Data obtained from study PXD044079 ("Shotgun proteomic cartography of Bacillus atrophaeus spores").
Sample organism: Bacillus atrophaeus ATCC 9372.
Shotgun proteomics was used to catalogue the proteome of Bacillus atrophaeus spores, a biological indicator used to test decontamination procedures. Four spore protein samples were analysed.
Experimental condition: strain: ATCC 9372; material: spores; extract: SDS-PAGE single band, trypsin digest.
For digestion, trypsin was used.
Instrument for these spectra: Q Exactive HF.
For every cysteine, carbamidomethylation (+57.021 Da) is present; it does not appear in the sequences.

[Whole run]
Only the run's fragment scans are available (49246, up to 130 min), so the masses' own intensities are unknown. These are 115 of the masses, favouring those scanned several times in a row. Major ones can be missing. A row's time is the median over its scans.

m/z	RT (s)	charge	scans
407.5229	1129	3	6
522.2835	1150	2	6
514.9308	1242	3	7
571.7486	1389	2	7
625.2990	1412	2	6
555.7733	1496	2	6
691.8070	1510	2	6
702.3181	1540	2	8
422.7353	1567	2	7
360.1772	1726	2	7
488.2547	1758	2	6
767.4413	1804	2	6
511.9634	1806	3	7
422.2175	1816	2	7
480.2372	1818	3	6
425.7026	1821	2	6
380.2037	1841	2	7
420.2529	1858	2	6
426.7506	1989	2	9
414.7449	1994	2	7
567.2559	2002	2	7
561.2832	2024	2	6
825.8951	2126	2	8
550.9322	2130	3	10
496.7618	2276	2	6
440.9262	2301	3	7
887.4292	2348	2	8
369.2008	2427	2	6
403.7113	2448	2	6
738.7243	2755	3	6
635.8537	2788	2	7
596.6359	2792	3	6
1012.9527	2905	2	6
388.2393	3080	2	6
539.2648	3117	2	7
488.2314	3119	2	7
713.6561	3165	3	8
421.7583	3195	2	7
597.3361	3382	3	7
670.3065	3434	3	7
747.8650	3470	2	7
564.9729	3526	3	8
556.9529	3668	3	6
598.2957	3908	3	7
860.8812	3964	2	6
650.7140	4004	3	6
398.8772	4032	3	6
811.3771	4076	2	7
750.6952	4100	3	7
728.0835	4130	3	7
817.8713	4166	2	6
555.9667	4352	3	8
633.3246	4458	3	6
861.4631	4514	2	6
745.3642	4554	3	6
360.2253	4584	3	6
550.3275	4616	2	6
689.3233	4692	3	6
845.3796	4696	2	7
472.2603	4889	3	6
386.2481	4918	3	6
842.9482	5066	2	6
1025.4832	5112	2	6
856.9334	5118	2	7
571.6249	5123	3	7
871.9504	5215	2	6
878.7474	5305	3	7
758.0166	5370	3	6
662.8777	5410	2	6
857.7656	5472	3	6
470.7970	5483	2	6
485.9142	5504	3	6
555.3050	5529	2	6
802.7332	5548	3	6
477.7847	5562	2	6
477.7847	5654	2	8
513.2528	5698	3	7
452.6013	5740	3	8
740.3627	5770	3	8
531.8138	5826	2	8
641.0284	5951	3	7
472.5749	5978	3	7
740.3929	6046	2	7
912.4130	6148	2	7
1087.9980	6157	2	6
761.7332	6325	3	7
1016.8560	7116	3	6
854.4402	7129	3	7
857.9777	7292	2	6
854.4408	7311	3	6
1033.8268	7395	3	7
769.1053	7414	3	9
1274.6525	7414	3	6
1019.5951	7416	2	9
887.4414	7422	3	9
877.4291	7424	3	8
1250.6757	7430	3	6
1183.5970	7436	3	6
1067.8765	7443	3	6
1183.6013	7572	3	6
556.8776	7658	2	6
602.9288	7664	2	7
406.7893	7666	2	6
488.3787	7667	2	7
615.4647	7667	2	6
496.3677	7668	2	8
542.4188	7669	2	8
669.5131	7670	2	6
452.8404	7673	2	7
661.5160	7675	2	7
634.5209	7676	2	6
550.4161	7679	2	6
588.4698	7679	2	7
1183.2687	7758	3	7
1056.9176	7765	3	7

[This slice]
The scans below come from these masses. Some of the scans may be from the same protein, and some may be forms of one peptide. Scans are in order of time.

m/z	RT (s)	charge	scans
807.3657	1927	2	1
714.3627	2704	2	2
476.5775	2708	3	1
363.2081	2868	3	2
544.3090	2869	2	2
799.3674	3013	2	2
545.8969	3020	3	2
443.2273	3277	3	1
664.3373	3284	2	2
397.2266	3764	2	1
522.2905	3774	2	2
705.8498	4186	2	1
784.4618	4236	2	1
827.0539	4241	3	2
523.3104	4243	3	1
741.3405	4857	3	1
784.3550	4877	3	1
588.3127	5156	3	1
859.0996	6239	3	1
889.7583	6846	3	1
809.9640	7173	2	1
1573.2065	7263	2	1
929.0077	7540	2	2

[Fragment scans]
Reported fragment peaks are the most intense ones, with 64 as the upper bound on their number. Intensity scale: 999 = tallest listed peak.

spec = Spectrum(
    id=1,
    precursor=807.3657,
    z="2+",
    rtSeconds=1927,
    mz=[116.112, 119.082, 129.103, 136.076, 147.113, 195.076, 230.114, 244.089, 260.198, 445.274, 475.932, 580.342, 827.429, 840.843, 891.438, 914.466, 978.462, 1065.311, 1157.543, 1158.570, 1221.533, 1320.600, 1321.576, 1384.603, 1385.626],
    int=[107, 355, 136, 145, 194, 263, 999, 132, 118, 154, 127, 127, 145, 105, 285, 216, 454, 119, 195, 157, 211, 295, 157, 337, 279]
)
Best hit: TQYNESGNM[+15.9949]QNALK
Probability correct: 0.99
Close rivals: none
Source protein: Carboxymuconolactone decarboxylase-like domain-containing protein (BATR1942_14280, A0ABN3ZCR2)
Ions assigned:
230.114  b2+
978.462  y9+
1384.603  y12+
891.438  y8+
914.466  y9-CH4SO+
1221.533  y11+
147.113  y1+
445.274  y4+
136.076  imm. Y
129.103  y1-H2O+
260.198  y2+

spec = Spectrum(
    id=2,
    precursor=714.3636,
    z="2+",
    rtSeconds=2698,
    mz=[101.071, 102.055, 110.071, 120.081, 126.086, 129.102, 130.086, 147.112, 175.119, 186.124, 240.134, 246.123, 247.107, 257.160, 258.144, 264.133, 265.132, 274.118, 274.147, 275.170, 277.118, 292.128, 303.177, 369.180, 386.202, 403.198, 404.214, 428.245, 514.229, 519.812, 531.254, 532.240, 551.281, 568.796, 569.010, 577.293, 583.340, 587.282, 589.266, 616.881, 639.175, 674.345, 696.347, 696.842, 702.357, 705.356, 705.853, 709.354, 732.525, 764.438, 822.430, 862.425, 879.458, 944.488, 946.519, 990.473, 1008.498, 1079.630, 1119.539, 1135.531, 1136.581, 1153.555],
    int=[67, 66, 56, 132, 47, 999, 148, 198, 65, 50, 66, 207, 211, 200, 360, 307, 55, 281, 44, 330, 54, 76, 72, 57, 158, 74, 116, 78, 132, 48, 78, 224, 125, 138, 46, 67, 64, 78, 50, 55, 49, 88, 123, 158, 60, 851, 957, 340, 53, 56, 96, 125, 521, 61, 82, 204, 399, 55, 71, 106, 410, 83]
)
Best hit: QYKEGLGTFEQK
Probability correct: 0.99
Close rivals: none
Source protein: Carboxymuconolactone decarboxylase-like domain-containing protein (BATR1942_14280, A0ABN3ZCR2)
Ions assigned:
129.102  y1-H2O+
705.853  precursor-NH3++
705.356  precursor-H2O++
879.458  y8+
1136.581  y10+
1008.498  y9+
258.144  y2-NH3+
709.354  y6+
275.170  y2+
264.133  a2+
274.118  b2-H2O+
532.240  b4-NH3+
990.473  y9-H2O+
257.160  y2-H2O+
147.112  y1+
386.202  y3-H2O+
130.086  y1-NH3+
568.796  y10++
120.081  imm. F
551.281  y4+
862.425  y8-NH3+
404.214  y3+
1135.531  b10-H2O+
822.430  y7+
1153.555  b10+
531.254  b4-H2O+
292.128  b2+
403.198  b3-NH3+
101.071  a1+
102.055  imm. E
277.118  int(FE)
589.266  b5-NH3+

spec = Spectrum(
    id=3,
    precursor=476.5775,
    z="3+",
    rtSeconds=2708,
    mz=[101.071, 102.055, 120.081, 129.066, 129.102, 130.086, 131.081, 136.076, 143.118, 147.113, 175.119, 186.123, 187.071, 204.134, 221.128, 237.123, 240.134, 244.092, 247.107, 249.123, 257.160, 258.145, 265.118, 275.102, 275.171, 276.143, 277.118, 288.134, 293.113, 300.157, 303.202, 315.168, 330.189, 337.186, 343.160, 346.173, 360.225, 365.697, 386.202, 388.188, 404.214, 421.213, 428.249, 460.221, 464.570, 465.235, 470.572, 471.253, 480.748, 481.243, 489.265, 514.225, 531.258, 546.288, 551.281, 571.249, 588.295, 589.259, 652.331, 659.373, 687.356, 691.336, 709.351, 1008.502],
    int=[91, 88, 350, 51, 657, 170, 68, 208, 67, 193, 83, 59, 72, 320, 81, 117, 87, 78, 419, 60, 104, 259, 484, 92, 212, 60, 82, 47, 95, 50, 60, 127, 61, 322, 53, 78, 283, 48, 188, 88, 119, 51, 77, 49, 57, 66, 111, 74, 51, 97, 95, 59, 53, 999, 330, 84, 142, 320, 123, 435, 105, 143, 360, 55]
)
Same neutral mass as scan 2, at another charge and at about the same time. Recurring here: scan 2's y1+, y2+, y3+, y4+, y6+ and y9+.
Best hit: QYKEGLGTFEQK
Probability correct: 0.99
Close rivals: none
Source protein: Carboxymuconolactone decarboxylase-like domain-containing protein (BATR1942_14280, A0ABN3ZCR2)
Ions assigned:
129.102  y1-H2O+
709.351  y6+
120.081  imm. F
551.281  y4+
589.259  b5-NH3+
258.145  y2-NH3+
275.171  y2+
136.076  imm. Y
147.113  y1+
386.202  y3-H2O+
130.086  y1-NH3+
691.336  y6-H2O+
315.168  int(KEG)
652.331  y5+
404.214  y3+
470.572  precursor-H2O+++
257.160  y2-H2O+
275.102  b2-NH3+
101.071  a1+
102.055  imm. E
346.173  y6-H2O++
428.249  int(KEGL)
276.143  y4++
1008.502  y9+
531.258  b4-H2O+
300.157  int(EGL)
Apparently also in the isolation window: EYLGEGVGK (2+, m/z 476.24): y2+ 204.134, b2+ 293.113, y3+ 303.202, y4+ 360.225, y5+ 489.265, y6+ 546.288, y7+ 659.373

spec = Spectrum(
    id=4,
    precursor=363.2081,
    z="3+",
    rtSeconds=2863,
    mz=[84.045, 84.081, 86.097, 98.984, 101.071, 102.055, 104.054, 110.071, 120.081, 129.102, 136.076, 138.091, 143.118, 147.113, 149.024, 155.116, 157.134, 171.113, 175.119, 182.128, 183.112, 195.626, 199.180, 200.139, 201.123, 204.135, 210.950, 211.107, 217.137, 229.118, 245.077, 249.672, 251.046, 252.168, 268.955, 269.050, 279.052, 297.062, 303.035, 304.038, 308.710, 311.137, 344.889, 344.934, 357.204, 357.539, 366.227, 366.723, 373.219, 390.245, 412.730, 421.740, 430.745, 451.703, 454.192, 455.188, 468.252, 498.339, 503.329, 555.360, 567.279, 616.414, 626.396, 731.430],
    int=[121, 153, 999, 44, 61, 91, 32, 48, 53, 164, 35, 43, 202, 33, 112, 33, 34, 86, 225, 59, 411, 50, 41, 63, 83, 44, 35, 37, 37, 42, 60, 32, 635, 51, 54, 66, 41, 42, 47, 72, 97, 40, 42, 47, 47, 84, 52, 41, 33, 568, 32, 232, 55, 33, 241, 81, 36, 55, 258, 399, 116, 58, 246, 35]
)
Best hit: QVEDLLSKR
Probability correct: 0.99
Close rivals: none
Source protein: YcjH (BATR1942_03600, A0ABM5LV24)
Ions assigned:
86.097  imm. L/I
390.245  y3+
183.112  int(LS-H2O)
503.329  y4+
454.192  b4-H2O+
421.740  y7-H2O++
175.119  y1+
84.081  imm. K-NH3
84.045  imm. E-H2O
567.279  b5-H2O+
308.710  y5++
102.055  imm. E
201.123  int(LS)
200.139  a2+
101.071  a1+
245.077  int(ED)
616.414  y5+
430.745  y7++
366.227  y6++
252.168  y4++
195.626  y3++
357.204  precursor-H2O+++
229.118  int(VE)
211.107  b2-NH3+
373.219  y3-NH3+

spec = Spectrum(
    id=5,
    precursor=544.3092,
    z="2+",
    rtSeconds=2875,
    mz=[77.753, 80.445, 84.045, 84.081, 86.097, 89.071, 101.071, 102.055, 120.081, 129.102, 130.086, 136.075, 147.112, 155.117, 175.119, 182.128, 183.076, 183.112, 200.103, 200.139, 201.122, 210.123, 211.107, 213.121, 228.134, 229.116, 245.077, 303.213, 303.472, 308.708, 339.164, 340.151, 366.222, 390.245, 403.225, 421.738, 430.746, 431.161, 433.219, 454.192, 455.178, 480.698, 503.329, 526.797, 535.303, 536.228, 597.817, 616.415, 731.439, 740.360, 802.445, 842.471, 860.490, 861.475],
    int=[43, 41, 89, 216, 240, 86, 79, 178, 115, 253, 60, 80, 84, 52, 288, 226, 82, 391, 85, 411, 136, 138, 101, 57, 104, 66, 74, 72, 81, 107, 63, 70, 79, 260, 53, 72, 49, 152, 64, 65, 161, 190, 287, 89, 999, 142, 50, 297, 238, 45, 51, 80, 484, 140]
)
Same neutral mass as scan 4, in a different charge state and at about the same time. Shared peaks include that scan's y1+, y3+, y4+, y5+, y5++, y6++ and y7++.
Best hit: QVEDLLSKR
Probability correct: 0.99
Close rivals: none
Source protein: YcjH (BATR1942_03600, A0ABM5LV24)
Ions assigned:
535.303  precursor-H2O++
860.490  y7+
200.139  a2+
183.112  int(LS-H2O)
616.415  y5+
175.119  y1+
503.329  y4+
390.245  y3+
86.097  imm. L/I
731.439  y6+
84.081  imm. K-NH3
102.055  imm. E
455.178  b4-NH3+
210.123  b2-H2O+
201.122  int(LS)
308.708  y5++
228.134  b2+
211.107  b2-NH3+
84.045  imm. E-H2O
842.471  y7-H2O+
101.071  a1+
366.222  y6++
245.077  int(ED)
421.738  y7-H2O++
303.213  y2+
340.151  b3-NH3+
229.116  int(VE)
454.192  b4-H2O+
339.164  b3-H2O+
430.746  y7++

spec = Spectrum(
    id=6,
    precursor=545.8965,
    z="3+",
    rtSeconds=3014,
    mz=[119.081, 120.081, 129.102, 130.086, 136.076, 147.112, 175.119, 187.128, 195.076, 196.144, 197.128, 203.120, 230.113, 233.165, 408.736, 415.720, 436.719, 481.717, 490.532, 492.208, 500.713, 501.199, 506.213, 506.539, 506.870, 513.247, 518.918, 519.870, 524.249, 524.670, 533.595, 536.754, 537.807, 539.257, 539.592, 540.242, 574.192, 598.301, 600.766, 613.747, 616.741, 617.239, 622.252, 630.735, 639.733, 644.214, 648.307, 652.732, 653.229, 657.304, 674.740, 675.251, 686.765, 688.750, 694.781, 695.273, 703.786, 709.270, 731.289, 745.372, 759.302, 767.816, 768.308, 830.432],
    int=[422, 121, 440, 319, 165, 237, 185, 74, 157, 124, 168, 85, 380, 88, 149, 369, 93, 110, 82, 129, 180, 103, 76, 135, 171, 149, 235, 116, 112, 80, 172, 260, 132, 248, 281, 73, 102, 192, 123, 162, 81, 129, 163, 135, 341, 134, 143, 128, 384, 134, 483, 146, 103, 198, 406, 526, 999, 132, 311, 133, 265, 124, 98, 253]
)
Best hit: TQYNESGNMQNALK plus a calcium ion in place of two protons (+37.947 Da), site not determined
Probability correct: 0.35
Close rivals: none
Source protein: Carboxymuconolactone decarboxylase-like domain-containing protein (BATR1942_14280, A0ABN3ZCR2), if the peptide is right
Ions assigned:
703.786  y12++
695.273  y12-NH3++
129.102  y1-H2O+
694.781  y12-H2O++
230.113  b2+
130.086  y1-NH3+
759.302  y13-NH3++
147.112  y1+
136.076  imm. Y
622.252  y11++
613.747  y11-NH3++
767.816  y13++

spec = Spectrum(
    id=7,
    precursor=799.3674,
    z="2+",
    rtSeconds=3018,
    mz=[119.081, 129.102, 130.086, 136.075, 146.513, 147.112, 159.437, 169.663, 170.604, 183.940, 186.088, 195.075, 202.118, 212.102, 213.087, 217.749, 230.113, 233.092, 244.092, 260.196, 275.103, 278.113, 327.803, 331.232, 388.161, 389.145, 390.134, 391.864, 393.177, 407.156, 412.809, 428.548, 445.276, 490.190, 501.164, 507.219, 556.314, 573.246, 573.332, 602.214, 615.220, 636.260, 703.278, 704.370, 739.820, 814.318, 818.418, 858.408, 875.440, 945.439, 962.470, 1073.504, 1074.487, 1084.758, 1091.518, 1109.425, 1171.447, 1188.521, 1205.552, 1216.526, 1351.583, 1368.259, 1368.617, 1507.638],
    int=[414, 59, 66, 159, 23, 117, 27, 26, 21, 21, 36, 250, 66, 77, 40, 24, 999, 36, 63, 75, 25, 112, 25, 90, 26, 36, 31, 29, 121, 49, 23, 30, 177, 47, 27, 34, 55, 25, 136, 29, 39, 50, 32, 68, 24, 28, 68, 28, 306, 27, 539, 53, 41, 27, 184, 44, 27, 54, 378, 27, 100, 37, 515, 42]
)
Against scan 1, this peptide measures about 16.00 Da lighter. The peaks in common include scan 1's b2+, y1+, y2+ and y4+. Moved by the same mass: that scan's y8+ to 875.440, y9+ to 962.470, y11+ to 1205.552, y12+ to 1368.617.
Best hit: TQYNESGNMQNALK
Probability correct: 0.99
Close rivals: none
Source protein: Carboxymuconolactone decarboxylase-like domain-containing protein (BATR1942_14280, A0ABN3ZCR2)
Ions assigned:
230.113  b2+
962.470  y9+
1368.617  y12+
1205.552  y11+
875.440  y8+
1091.518  y10+
445.276  y4+
136.075  imm. Y
573.332  y5+
393.177  b3+
147.112  y1+
278.113  int(YN)
1351.583  y12-NH3+
331.232  y3+
212.102  b2-H2O+
260.196  y2+
704.370  y6+
818.418  y7+
202.118  a2+
130.086  y1-NH3+
244.092  int(NE)
129.102  y1-H2O+
556.314  y5-NH3+
1188.521  y11-NH3+
1073.504  y10-H2O+
636.260  b5+
407.156  int(YNE)
490.190  b4-NH3+
1074.487  y10-NH3+
213.087  b2-NH3+
186.088  int(NA)
389.145  int(YNE-H2O)
507.219  b4+
858.408  y8-NH3+
945.439  y9-NH3+

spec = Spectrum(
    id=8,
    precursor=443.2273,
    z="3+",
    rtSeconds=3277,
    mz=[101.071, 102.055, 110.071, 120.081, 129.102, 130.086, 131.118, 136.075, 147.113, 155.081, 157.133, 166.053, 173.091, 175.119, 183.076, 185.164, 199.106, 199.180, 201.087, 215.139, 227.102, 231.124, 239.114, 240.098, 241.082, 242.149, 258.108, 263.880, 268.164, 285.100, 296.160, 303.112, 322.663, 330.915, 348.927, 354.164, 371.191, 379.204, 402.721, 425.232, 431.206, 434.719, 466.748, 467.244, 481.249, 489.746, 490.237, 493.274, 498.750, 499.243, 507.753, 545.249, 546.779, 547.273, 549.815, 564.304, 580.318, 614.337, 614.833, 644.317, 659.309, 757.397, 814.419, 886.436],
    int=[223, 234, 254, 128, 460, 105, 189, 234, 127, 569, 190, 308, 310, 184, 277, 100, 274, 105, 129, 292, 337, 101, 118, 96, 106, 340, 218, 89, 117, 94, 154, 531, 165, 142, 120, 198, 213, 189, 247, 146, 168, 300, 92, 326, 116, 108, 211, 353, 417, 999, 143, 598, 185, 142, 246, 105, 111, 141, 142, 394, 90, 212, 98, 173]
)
Best hit: EALQELVNKHM[+15.9949]
Probability correct: 0.99
Close rivals: none
Source protein: Thioredoxin (BATR1942_12010, A0ABM5LZH4)
Ions assigned:
499.243  y8-NH3++
545.249  y4+
303.112  y2+
498.750  y8-H2O++
644.317  y5+
242.149  int(LQ)
173.091  a2+
166.053  y1+
434.719  y7-H2O++
183.076  b2-H2O+
110.071  imm. H
102.055  a1+
101.071  imm. Q
258.108  int(QE)
371.191  int(LQE)
757.397  y6+
379.204  y6++
886.436  y7+
431.206  y3+
322.663  y5++
296.160  b3-H2O+
507.753  y8++
201.087  b2+
239.114  y2-CH4SO+
481.249  y4-CH4SO+
580.318  y5-CH4SO+
240.098  int(QE-H2O)
285.100  y2-H2O+

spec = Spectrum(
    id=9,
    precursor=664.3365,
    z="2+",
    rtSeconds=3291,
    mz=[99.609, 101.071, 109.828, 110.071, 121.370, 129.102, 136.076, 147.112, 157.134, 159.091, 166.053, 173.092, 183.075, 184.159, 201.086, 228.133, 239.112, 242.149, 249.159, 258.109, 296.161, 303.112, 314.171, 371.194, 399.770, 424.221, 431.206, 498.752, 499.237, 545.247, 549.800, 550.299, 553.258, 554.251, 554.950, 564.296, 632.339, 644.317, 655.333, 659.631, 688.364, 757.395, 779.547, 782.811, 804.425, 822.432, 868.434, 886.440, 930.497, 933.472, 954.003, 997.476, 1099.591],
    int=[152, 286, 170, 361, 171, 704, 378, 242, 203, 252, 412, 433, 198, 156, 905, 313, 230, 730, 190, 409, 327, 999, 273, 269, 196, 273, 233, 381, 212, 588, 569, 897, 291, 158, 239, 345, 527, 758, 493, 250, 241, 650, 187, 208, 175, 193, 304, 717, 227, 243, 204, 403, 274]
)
Same neutral mass as scan 8, at another charge and at about the same time. Recurring here: scan 8's b2+, y1+, y2+, y3+, y4+, y5+, y6+ and y7+.
Best hit: EALQELVNKHM[+15.9949]
Probability correct: 0.99
Close rivals: none
Source protein: Thioredoxin (BATR1942_12010, A0ABM5LZH4)
Ions assigned:
303.112  y2+
201.086  b2+
644.317  y5+
242.149  int(LQ)
886.440  y7+
757.395  y6+
545.247  y4+
632.339  precursor-CH4SO++
655.333  precursor-H2O++
173.092  a2+
166.053  y1+
258.109  int(QE)
997.476  y8-NH3+
498.752  y8-H2O++
110.071  imm. H
564.296  y9++
296.161  b3-H2O+
868.434  y7-H2O+
553.258  b5-H2O+
101.071  imm. Q
424.221  b4-H2O+
314.171  b3+
371.194  int(LQE)
431.206  y3+
239.112  y2-CH4SO+
499.237  y8-NH3++
183.075  b2-H2O+
554.251  b5-NH3+

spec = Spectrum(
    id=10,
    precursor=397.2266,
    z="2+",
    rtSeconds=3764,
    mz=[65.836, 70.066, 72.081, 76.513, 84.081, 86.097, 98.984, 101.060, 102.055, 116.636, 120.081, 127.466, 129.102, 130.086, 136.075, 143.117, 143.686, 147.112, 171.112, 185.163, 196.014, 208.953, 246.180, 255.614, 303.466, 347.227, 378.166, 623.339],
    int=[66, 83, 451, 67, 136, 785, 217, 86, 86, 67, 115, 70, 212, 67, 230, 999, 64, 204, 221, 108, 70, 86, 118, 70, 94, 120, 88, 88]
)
Best hit: GIEFTVK
Probability correct: 0.95
Close rivals: none
Source protein: Mechanosensitive ion channel (BATR1942_01580, A0ABM5LTU5)
Ions assigned:
143.117  a2+
86.097  imm. L/I
72.081  imm. V
171.112  b2+
129.102  y1-H2O+
147.112  y1+
84.081  imm. K-NH3
347.227  y3+
246.180  y2+
120.081  imm. F
623.339  y5+
378.166  int(EFT)
102.055  imm. E
130.086  y1-NH3+

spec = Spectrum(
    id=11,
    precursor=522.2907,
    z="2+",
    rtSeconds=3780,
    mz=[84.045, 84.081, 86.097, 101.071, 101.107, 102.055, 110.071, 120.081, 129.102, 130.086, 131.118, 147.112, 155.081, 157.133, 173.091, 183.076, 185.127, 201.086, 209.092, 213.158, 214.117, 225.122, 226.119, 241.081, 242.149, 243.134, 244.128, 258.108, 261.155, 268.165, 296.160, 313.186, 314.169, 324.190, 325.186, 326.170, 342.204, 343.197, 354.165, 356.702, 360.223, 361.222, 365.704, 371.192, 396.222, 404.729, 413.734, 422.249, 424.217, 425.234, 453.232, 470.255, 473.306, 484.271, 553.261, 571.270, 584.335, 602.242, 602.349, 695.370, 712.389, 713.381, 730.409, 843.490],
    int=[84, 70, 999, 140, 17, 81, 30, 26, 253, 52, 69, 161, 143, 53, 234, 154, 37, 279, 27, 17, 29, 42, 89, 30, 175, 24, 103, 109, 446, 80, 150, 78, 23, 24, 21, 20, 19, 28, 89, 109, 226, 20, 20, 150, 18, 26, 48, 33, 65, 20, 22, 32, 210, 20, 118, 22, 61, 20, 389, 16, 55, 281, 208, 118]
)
Relative to scan 9, the neutral mass is about 284.09 Da lighter. Recurring here: that scan's b2+ and b3+. Shifted by that mass: that scan's y3+ to 147.112 (y1+ here), y4+ to 261.155 (y2+ here), y5+ to 360.223 (y3+ here), y6+ to 473.306 (y4+ here), y7+ to 602.349 (y5+ here).
Best hit: EALQELVNK
Probability correct: 0.99
Close rivals: none
Source protein: Thioredoxin (BATR1942_12010, A0ABM5LZH4)
Ions assigned:
86.097  imm. L/I
261.155  y2+
602.349  y5+
713.381  y6-NH3+
201.086  b2+
129.102  y1-H2O+
173.091  a2+
360.223  y3+
473.306  y4+
730.409  y6+
242.149  int(LQ)
147.112  y1+
183.076  b2-H2O+
371.192  int(LQE)
296.160  b3-H2O+
101.071  imm. Q
843.490  y7+
553.261  b5-H2O+
356.702  y6-H2O++
258.108  int(QE)
244.128  y2-NH3+
84.045  imm. E-H2O
102.055  a1+
313.186  int(ALQ)
84.081  imm. K-NH3
424.217  b4-H2O+
584.335  y5-H2O+
712.389  y6-H2O+
157.133  int(AL-CO)
130.086  y1-NH3+
413.734  y7-NH3++
225.122  int(EL-H2O)
185.127  int(AL)
422.249  y7++
214.117  int(VN)
343.197  y3-NH3+
243.134  int(EL)
324.190  int(ELV-H2O)
314.169  b3+
571.270  b5+
365.704  y6++
484.271  int(LQEL)
342.204  int(ELV)
101.107  imm. K
213.158  int(LV)

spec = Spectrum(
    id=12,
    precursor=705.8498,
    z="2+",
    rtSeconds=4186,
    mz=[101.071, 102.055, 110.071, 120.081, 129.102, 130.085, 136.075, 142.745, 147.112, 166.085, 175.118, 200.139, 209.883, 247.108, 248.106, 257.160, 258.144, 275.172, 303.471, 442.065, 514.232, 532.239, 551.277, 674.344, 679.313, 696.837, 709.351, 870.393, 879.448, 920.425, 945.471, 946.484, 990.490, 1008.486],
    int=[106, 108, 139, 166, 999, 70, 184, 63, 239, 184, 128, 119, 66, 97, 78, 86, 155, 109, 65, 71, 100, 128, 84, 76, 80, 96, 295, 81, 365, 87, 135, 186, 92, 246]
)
Compared with scan 3, the neutral mass is about 17.03 Da lighter. Shared peaks include scan 3's y1+, y2+, y4+, y6+ and y9+.
Best hit: [-17.0265]-QYKEGLGTFEQK
Probability correct: 0.99
Close rivals: none
Source protein: Carboxymuconolactone decarboxylase-like domain-containing protein (BATR1942_14280, A0ABN3ZCR2)
Ions assigned:
129.102  y1-H2O+
879.448  y8+
709.351  y6+
1008.486  y9+
147.112  y1+
136.075  imm. Y
120.081  imm. F
258.144  y2-NH3+
532.239  b4+
275.172  y2+
102.055  imm. E
101.071  imm. Q
514.232  b4-H2O+
247.108  a2+
696.837  precursor-H2O++
990.490  y9-H2O+
257.160  y2-H2O+
551.277  y4+
130.085  y1-NH3+

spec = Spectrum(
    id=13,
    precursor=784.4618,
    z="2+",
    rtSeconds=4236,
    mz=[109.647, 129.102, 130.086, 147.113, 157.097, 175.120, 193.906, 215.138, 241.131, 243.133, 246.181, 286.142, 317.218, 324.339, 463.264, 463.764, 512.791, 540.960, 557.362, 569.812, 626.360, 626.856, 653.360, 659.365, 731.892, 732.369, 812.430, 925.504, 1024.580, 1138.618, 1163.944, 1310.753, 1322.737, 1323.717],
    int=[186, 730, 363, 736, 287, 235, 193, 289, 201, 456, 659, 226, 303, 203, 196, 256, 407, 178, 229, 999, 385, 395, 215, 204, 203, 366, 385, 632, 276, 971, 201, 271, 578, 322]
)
Best hit: TRPQTVEIVNIAVK
Probability correct: 0.99
Close rivals: none
Source protein: Acyltransferase (BATR1942_14875, A0ABM5M1G0)
Ions assigned:
569.812  b10++
1138.618  b10+
147.113  y1+
129.102  y1-H2O+
246.181  y2+
925.504  b8+
1322.737  b12+
243.133  int(EI)
512.791  b9++
626.856  b11++ iso1
812.430  b7+
626.360  b11++
130.086  y1-NH3+
317.218  y3+
215.138  int(EI-CO)
1024.580  b9+
1310.753  y12+
653.360  b12-NH3++
241.131  b2-NH3+
463.264  b8++

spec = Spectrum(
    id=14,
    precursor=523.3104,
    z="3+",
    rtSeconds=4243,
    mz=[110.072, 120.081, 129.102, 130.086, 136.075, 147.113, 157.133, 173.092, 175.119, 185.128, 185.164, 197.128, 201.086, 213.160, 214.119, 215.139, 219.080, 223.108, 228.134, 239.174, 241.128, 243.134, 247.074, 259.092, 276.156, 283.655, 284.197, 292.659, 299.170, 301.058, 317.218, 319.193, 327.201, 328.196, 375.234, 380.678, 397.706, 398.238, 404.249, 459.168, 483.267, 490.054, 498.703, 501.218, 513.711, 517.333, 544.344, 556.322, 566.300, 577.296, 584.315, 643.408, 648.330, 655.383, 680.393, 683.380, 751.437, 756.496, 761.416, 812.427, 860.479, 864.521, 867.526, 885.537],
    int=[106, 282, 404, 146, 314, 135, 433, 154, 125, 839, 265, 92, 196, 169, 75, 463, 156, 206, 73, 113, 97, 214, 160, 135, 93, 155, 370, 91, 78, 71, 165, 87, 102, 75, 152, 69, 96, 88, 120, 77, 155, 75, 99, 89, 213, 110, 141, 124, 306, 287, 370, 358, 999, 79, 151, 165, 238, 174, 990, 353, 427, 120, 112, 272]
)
Same neutral mass as scan 13, in a different charge state and at about the same time. Recurring here: scan 13's b7+, y1+ and y3+.
Best hit: TRPQTVEIVNIAVK
Probability correct: 0.99
Close rivals: none
Source protein: Acyltransferase (BATR1942_14875, A0ABM5M1G0)
Ions assigned:
129.102  y1-H2O+
284.197  int(IAV)
584.315  b5+
643.408  y6+
812.427  b7+
566.300  b5-H2O+
885.537  y8+
756.496  y7+
317.218  y3+
683.380  b6+
483.267  b4+
283.655  b5-H2O++
130.086  y1-NH3+
544.344  y5+
147.113  y1+
556.322  a5+
867.526  y8-H2O+
327.201  int(IVN)
241.128  b2-NH3+
397.706  b7-H2O++
292.659  b5++
398.238  int(VNIA)
655.383  a6+
299.170  int(NIA)
Apparently also in the isolation window: LEAEEEIAYIKEK (3+, m/z 522.28): b2+ 243.134, y2+ 276.156, y3+ 404.249, y4+ 517.333, y5+ 680.393, y6+ 751.437, y7+ 864.521

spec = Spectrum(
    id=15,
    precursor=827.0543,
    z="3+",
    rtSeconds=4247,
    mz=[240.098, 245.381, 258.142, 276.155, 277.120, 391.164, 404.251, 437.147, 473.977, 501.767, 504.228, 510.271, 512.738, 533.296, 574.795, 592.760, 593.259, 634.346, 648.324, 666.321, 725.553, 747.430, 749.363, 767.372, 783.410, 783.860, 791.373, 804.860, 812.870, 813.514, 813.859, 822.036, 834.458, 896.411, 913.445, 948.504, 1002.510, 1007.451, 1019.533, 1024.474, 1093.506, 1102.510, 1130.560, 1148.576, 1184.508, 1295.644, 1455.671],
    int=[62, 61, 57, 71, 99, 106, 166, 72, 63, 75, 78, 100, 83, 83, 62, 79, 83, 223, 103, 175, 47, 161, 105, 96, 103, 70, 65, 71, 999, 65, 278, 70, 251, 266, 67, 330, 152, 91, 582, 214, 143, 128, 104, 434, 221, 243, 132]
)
Best hit: KFNEFTEQCFEANSLTEKEK
Probability correct: 0.99
Close rivals: none
Source protein: Carboxymuconolactone decarboxylase-like domain-containing protein (BATR1942_14280, A0ABN3ZCR2)
Ions assigned:
1019.533  y9+
1148.576  y10+
948.504  y8+
896.411  b7+
834.458  y7+
1295.644  y11+
634.346  y5+
1184.508  b9+
1024.474  b8+
666.321  b5+
404.251  y3+
747.430  y6+
1002.510  y9-NH3+
1093.506  b18-H2O++
1455.671  y12+
1102.510  b18++
391.164  int(FNE)
749.363  b6-H2O+
1130.560  y10-H2O+
648.324  y11++
510.271  y9++
277.120  int(EF)
767.372  b6+
1007.451  b8-NH3+
533.296  y4+
512.738  b8++
593.259  b9++ iso1
592.760  b9++
504.228  b8-NH3++
501.767  y9-NH3++
437.147  int(CFE)
276.155  y2+
783.860  y13-NH3++
574.795  y10++
258.142  y2-H2O+

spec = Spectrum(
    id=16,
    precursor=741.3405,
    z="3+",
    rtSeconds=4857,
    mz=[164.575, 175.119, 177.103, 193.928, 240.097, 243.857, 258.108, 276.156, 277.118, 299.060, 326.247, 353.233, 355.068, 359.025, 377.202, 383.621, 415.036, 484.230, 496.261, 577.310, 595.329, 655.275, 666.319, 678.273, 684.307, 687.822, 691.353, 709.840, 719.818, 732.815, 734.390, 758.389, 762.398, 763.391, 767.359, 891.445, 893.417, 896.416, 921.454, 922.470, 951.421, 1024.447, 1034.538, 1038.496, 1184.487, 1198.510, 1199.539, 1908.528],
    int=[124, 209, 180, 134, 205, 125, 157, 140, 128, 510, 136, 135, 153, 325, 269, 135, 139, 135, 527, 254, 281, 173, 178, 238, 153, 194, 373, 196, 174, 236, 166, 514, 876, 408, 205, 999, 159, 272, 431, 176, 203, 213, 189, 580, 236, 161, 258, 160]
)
Compared with scan 15, this peptide measures about 257.14 Da lighter. The peaks in common include that scan's b5+, b6+, b7+, b9+ and y2+. Shifted by that mass: scan 15's y5+ to 377.202 (y3+ here), y7+ to 577.310 (y5+ here), y8+ to 691.353 (y6+ here), y9+ to 762.398 (y7+ here), y10+ to 891.445 (y8+ here).
Best hit: KFNEFTEQCFEANSLTEK
Probability correct: 0.99
Close rivals: none
Source protein: Carboxymuconolactone decarboxylase-like domain-containing protein (BATR1942_14280, A0ABN3ZCR2)
Ions assigned:
891.445  y8+
762.398  y7+
1038.496  y9+
691.353  y6+
896.416  b7+
377.202  y3+
577.310  y5+
1184.487  b9+
1024.447  b8+
767.359  b6+
666.319  b5+
719.818  y12-NH3++
655.275  y11-NH3++
1198.510  y10+
276.156  y2+

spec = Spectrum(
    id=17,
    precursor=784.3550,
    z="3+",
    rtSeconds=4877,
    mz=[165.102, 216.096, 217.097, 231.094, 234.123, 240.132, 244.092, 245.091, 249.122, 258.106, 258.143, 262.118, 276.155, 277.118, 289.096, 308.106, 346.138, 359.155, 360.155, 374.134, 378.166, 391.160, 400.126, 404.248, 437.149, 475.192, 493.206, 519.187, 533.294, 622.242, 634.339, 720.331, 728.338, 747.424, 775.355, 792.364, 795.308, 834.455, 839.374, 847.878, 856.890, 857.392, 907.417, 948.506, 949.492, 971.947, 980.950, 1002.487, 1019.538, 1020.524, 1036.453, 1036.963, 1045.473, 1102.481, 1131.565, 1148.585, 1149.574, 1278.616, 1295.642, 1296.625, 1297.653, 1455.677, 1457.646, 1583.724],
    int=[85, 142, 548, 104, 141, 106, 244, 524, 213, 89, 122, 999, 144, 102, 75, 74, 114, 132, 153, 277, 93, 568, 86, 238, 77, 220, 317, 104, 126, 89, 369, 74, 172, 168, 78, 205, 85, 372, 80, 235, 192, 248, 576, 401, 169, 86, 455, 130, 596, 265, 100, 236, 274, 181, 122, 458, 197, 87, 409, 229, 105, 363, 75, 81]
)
Against scan 15, this peptide measures about 128.10 Da lighter. The peaks in common include that scan's y5+, y6+, y7+, y8+, y9+, y10+, y11+ and y12+.
Best hit: FNEFTEQCFEANSLTEKEK
Probability correct: 0.99
Close rivals: none
Source protein: Carboxymuconolactone decarboxylase-like domain-containing protein (BATR1942_14280, A0ABN3ZCR2)
Ions assigned:
262.118  b2+
1019.538  y9+
907.417  y15++
391.160  b3+
245.091  b2-NH3+
1148.585  y10+
980.950  y16++
1295.642  y11+
948.506  y8+
834.455  y7+
634.339  y5+
1455.677  y12+
374.134  b3-NH3+
1045.473  y17++
857.392  y14++ iso1
244.092  int(NE)
404.248  y3+
1036.963  y17-NH3++
847.878  y14-H2O++
249.122  int(FT)
792.364  y13++
856.890  y14++
1102.481  y18++
728.338  y12++
747.424  y6+
360.155  int(EFT-H2O)
276.155  y2+
216.096  int(NE-CO)
234.123  a2+
359.155  int(TEQ)
533.294  y4+
258.143  y2-H2O+
1131.565  y10-NH3+
519.187  int(TEQC)
277.118  int(EF)
1036.453  y17-H2O++
378.166  int(EFT)
622.242  b5-NH3+
258.106  int(EQ)
1278.616  y11-NH3+
971.947  y16-H2O++
1583.724  y13+
437.149  int(CFE)
289.096  int(QC)
308.106  int(CF)

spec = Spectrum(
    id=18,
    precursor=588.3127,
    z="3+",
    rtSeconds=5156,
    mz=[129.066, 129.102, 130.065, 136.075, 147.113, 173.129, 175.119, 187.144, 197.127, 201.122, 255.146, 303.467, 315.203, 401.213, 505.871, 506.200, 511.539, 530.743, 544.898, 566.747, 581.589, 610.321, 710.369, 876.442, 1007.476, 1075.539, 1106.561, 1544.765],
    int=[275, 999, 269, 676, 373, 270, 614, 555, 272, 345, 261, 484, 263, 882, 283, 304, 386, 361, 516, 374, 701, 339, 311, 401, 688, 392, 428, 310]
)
Best hit: ITESLLVSFKEDPER
Probability correct: 0.90
Close rivals: none
Source protein: Mechanosensitive ion channel (BATR1942_01580, A0ABM5LTU5)
Ions assigned:
401.213  y3+
1007.476  y8+
175.119  y1+
187.144  a2+
1106.561  y9+
610.321  y10++
710.369  y12++
197.127  b2-H2O+

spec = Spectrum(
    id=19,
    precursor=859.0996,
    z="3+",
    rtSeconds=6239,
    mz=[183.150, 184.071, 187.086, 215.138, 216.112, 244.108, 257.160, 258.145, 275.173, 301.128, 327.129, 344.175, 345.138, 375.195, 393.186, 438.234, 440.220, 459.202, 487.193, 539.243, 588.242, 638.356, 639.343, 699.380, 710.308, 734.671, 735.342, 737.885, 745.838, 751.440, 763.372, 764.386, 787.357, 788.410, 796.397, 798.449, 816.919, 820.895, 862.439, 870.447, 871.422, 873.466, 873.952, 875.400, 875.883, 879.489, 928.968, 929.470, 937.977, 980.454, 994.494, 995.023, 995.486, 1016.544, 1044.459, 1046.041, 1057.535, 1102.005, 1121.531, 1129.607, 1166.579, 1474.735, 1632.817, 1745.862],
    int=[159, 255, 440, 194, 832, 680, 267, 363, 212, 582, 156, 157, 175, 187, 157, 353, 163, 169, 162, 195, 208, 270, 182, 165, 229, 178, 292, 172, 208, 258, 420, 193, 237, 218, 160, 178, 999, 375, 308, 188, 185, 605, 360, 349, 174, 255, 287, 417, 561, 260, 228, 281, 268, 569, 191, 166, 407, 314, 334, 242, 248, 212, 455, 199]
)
Best hit: GWGADTIEIGTGNSSIHQLSLYQK
Probability correct: 0.99
Close rivals: none
Source protein: Acyltransferase (BATR1942_14875, A0ABM5M1G0)
Ions assigned:
816.919  y15++
216.112  a2+
244.108  b2+
873.466  y16++
301.128  b3+
1016.544  y8+
937.977  y17++
1632.817  y15+
929.470  y17-NH3++
258.145  y2-NH3+
438.234  y3+
928.968  y17-H2O++
638.356  y5+
257.160  y2-H2O+
751.440  y6+
879.489  y7+
1166.579  y22++
788.410  y14++
275.173  y2+
588.242  b6+
215.138  int(TI)
345.138  int(GADT)
737.885  y13++
487.193  b5+

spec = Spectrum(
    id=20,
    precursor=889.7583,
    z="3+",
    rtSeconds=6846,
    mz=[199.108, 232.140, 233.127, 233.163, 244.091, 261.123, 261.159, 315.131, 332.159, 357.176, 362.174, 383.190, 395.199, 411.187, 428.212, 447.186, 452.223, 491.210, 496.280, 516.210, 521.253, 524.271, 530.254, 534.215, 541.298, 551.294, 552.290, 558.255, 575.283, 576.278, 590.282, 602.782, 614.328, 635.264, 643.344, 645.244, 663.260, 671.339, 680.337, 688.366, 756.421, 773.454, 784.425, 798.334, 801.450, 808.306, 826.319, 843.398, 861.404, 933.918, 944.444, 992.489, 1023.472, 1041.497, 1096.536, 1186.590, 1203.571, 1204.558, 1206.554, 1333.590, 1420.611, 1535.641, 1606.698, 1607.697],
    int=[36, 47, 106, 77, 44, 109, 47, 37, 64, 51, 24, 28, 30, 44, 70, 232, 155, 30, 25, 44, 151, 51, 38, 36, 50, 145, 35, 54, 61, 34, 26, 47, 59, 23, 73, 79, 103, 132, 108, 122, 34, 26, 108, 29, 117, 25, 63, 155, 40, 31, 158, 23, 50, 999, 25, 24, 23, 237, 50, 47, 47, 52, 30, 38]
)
Best hit: FIANELIPYADSEYPTYEVGYGR
Probability correct: 0.99
Close rivals: none
Source protein: YcjH (BATR1942_03600, A0ABM5LV24)
Ions assigned:
1041.497  y9+
1204.558  y10+
447.186  int(PYAD)
944.444  y8+
452.223  y4+
843.398  y7+
521.253  y9++
551.294  y5+
671.339  b6-NH3+
688.366  b6+
801.450  b7+
261.123  int(PY)
784.425  b7-NH3+
680.337  y6+
233.127  int(PY-CO)
663.260  int(PYADSE)
233.163  a2+
428.212  int(IANE)
332.159  y6-NH3++
575.283  b5+
558.255  b5-NH3+
1535.641  y13+
357.176  int(NEL)
1023.472  y9-H2O+
232.140  y2+
1333.590  y11+
602.782  y10++
261.159  b2+
244.091  int(NE)
1607.697  y14+ iso1
315.131  int(ANE)
534.215  int(PYADS)
199.108  int(PT)
933.918  y16++
395.199  y3+
491.210  int(EYPT)
1606.698  y14+
590.282  int(PTYEV)
773.454  a7+

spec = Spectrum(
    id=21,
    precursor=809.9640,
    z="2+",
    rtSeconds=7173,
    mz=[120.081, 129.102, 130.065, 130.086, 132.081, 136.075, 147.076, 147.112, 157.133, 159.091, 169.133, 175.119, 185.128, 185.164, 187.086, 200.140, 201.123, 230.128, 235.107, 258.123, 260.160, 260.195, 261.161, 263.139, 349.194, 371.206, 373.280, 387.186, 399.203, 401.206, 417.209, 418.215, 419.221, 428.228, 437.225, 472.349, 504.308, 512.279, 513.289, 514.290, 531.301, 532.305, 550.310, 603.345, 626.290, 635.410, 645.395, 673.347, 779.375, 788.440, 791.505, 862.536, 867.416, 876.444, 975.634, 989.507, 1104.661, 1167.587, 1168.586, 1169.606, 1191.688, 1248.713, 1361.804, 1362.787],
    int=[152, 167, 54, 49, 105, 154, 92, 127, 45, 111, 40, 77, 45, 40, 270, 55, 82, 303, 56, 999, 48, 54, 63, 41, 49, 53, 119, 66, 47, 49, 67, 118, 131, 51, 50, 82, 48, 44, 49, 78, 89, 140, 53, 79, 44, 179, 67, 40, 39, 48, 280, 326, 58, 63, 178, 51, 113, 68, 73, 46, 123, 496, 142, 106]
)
Best hit: AWIGSELAGVYVLLK
Probability correct: 0.99
Close rivals: none
Source protein: Acyltransferase (BATR1942_14875, A0ABM5M1G0)
Ions assigned:
258.123  b2+
1248.713  y12+
862.536  y8+
230.128  a2+
791.505  y7+
635.410  y5+
129.102  y1-H2O+
136.075  imm. Y
1361.804  y13+
147.112  y1+
1191.688  y11+
373.280  y3+
1104.661  y10+
159.091  imm. W
472.349  y4+
387.186  int(IGSE)
260.195  y2+
371.206  b3+
428.228  b4+
130.086  y1-NH3+
157.133  int(LA-CO)
185.128  int(LA)
626.290  b6-H2O+
263.139  int(VY)

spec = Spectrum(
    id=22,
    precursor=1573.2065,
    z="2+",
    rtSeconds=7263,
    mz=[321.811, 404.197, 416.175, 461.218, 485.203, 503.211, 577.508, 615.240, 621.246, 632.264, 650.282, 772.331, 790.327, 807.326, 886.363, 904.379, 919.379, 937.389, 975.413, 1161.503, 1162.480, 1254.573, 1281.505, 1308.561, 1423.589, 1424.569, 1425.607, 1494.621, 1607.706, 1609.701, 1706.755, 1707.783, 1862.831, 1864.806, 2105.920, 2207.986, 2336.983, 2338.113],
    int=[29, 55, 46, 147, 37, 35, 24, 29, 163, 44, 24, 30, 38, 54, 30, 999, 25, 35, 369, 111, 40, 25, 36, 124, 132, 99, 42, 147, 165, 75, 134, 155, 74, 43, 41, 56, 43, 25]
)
Best hit: ATDQSFSAETNEGVVLADFWAPWCGPCK via the M+2 peak
Probability correct: 0.98
Close rivals: none
Source protein: Thioredoxin (BATR1942_12010, A0ABM5LZH4)
Ions assigned:
904.379  y7+
975.413  y8+
1607.706  y13+
621.246  y5+
461.218  y4+
1494.621  y12+
1706.755  y14+
1423.589  y11+
1308.561  y10+
1161.503  y9+
404.197  y3+
807.326  y6+
416.175  b4+
632.264  b6-H2O+
2105.920  y18+
790.327  b8-H2O+
485.203  b5-H2O+
1281.505  b12+
937.389  b9+
503.211  b5+
919.379  b9-H2O+
650.282  b6+

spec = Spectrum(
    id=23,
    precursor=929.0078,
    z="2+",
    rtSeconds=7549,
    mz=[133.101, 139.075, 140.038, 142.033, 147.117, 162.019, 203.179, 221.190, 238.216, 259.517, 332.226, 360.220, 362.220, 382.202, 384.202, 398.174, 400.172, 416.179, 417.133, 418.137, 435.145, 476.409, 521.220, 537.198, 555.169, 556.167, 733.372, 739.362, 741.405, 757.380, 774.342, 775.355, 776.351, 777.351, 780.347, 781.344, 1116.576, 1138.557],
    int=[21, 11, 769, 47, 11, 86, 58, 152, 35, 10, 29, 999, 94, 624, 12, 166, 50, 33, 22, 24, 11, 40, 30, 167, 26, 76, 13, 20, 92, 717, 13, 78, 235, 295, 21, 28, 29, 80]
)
Best hit: no confident match

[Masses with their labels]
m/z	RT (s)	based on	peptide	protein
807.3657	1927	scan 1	TQYNESGNM[+15.9949]QNALK	Carboxymuconolactone decarboxylase-like domain-containing protein (A0ABN3ZCR2)
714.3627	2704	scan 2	QYKEGLGTFEQK	Carboxymuconolactone decarboxylase-like domain-containing protein (A0ABN3ZCR2)
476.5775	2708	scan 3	QYKEGLGTFEQK	Carboxymuconolactone decarboxylase-like domain-containing protein (A0ABN3ZCR2)
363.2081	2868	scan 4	QVEDLLSKR	YcjH (A0ABM5LV24)
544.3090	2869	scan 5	QVEDLLSKR	YcjH (A0ABM5LV24)
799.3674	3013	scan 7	TQYNESGNMQNALK	Carboxymuconolactone decarboxylase-like domain-containing protein (A0ABN3ZCR2)
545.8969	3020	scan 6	TQYNESGNMQNALK with a calcium ion in place of two protons (+37.947 Da) (unlocalised) (only a guess)	Carboxymuconolactone decarboxylase-like domain-containing protein (A0ABN3ZCR2), if the peptide is right
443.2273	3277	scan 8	EALQELVNKHM[+15.9949]	Thioredoxin (A0ABM5LZH4)
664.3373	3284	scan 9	EALQELVNKHM[+15.9949]	Thioredoxin (A0ABM5LZH4)
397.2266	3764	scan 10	GIEFTVK	Mechanosensitive ion channel (A0ABM5LTU5)
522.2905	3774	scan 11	EALQELVNK	Thioredoxin (A0ABM5LZH4)
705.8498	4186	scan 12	[-17.0265]-QYKEGLGTFEQK	Carboxymuconolactone decarboxylase-like domain-containing protein (A0ABN3ZCR2)
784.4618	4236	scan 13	TRPQTVEIVNIAVK	Acyltransferase (A0ABM5M1G0)
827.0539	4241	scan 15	KFNEFTEQCFEANSLTEKEK	Carboxymuconolactone decarboxylase-like domain-containing protein (A0ABN3ZCR2)
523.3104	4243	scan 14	TRPQTVEIVNIAVK	Acyltransferase (A0ABM5M1G0)
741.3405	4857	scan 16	KFNEFTEQCFEANSLTEK	Carboxymuconolactone decarboxylase-like domain-containing protein (A0ABN3ZCR2)
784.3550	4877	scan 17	FNEFTEQCFEANSLTEKEK	Carboxymuconolactone decarboxylase-like domain-containing protein (A0ABN3ZCR2)
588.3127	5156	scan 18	ITESLLVSFKEDPER	Mechanosensitive ion channel (A0ABM5LTU5)
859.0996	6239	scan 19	GWGADTIEIGTGNSSIHQLSLYQK	Acyltransferase (A0ABM5M1G0)
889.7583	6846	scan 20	FIANELIPYADSEYPTYEVGYGR	YcjH (A0ABM5LV24)
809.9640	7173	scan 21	AWIGSELAGVYVLLK	Acyltransferase (A0ABM5M1G0)
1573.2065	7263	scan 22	ATDQSFSAETNEGVVLADFWAPWCGPCK via the M+2 peak	Thioredoxin (A0ABM5LZH4)
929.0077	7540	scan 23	unknown	-

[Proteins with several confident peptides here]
- Scans 1, 2, 3, 7, 12, 15, 16 and 17: 5 peptides of Carboxymuconolactone decarboxylase-like domain-containing protein (BATR1942_14280, A0ABN3ZCR2). These scans cover residues 2-27 and 34-53 of its 122 residues. Scan 6 may belong here too.
- Scans 4, 5 and 20: 2 peptides of YcjH (BATR1942_03600, A0ABM5LV24). These scans cover residues 58-66 and 101-123 of its 240 residues.
- Scans 8, 9, 11 and 22: 3 peptides of Thioredoxin (BATR1942_12010, A0ABM5LZH4). These scans cover residues 6-33 and 94-104 of its 104 residues.
- Scans 10 and 18: 2 peptides of Mechanosensitive ion channel (BATR1942_01580, A0ABM5LTU5). These scans cover residues 171-185 and 231-237 of its 278 residues.
- Scans 13, 14, 19 and 21: 3 peptides of Acyltransferase (BATR1942_14875, A0ABM5M1G0). These scans cover residues 41-69 and 91-114 of its 152 residues.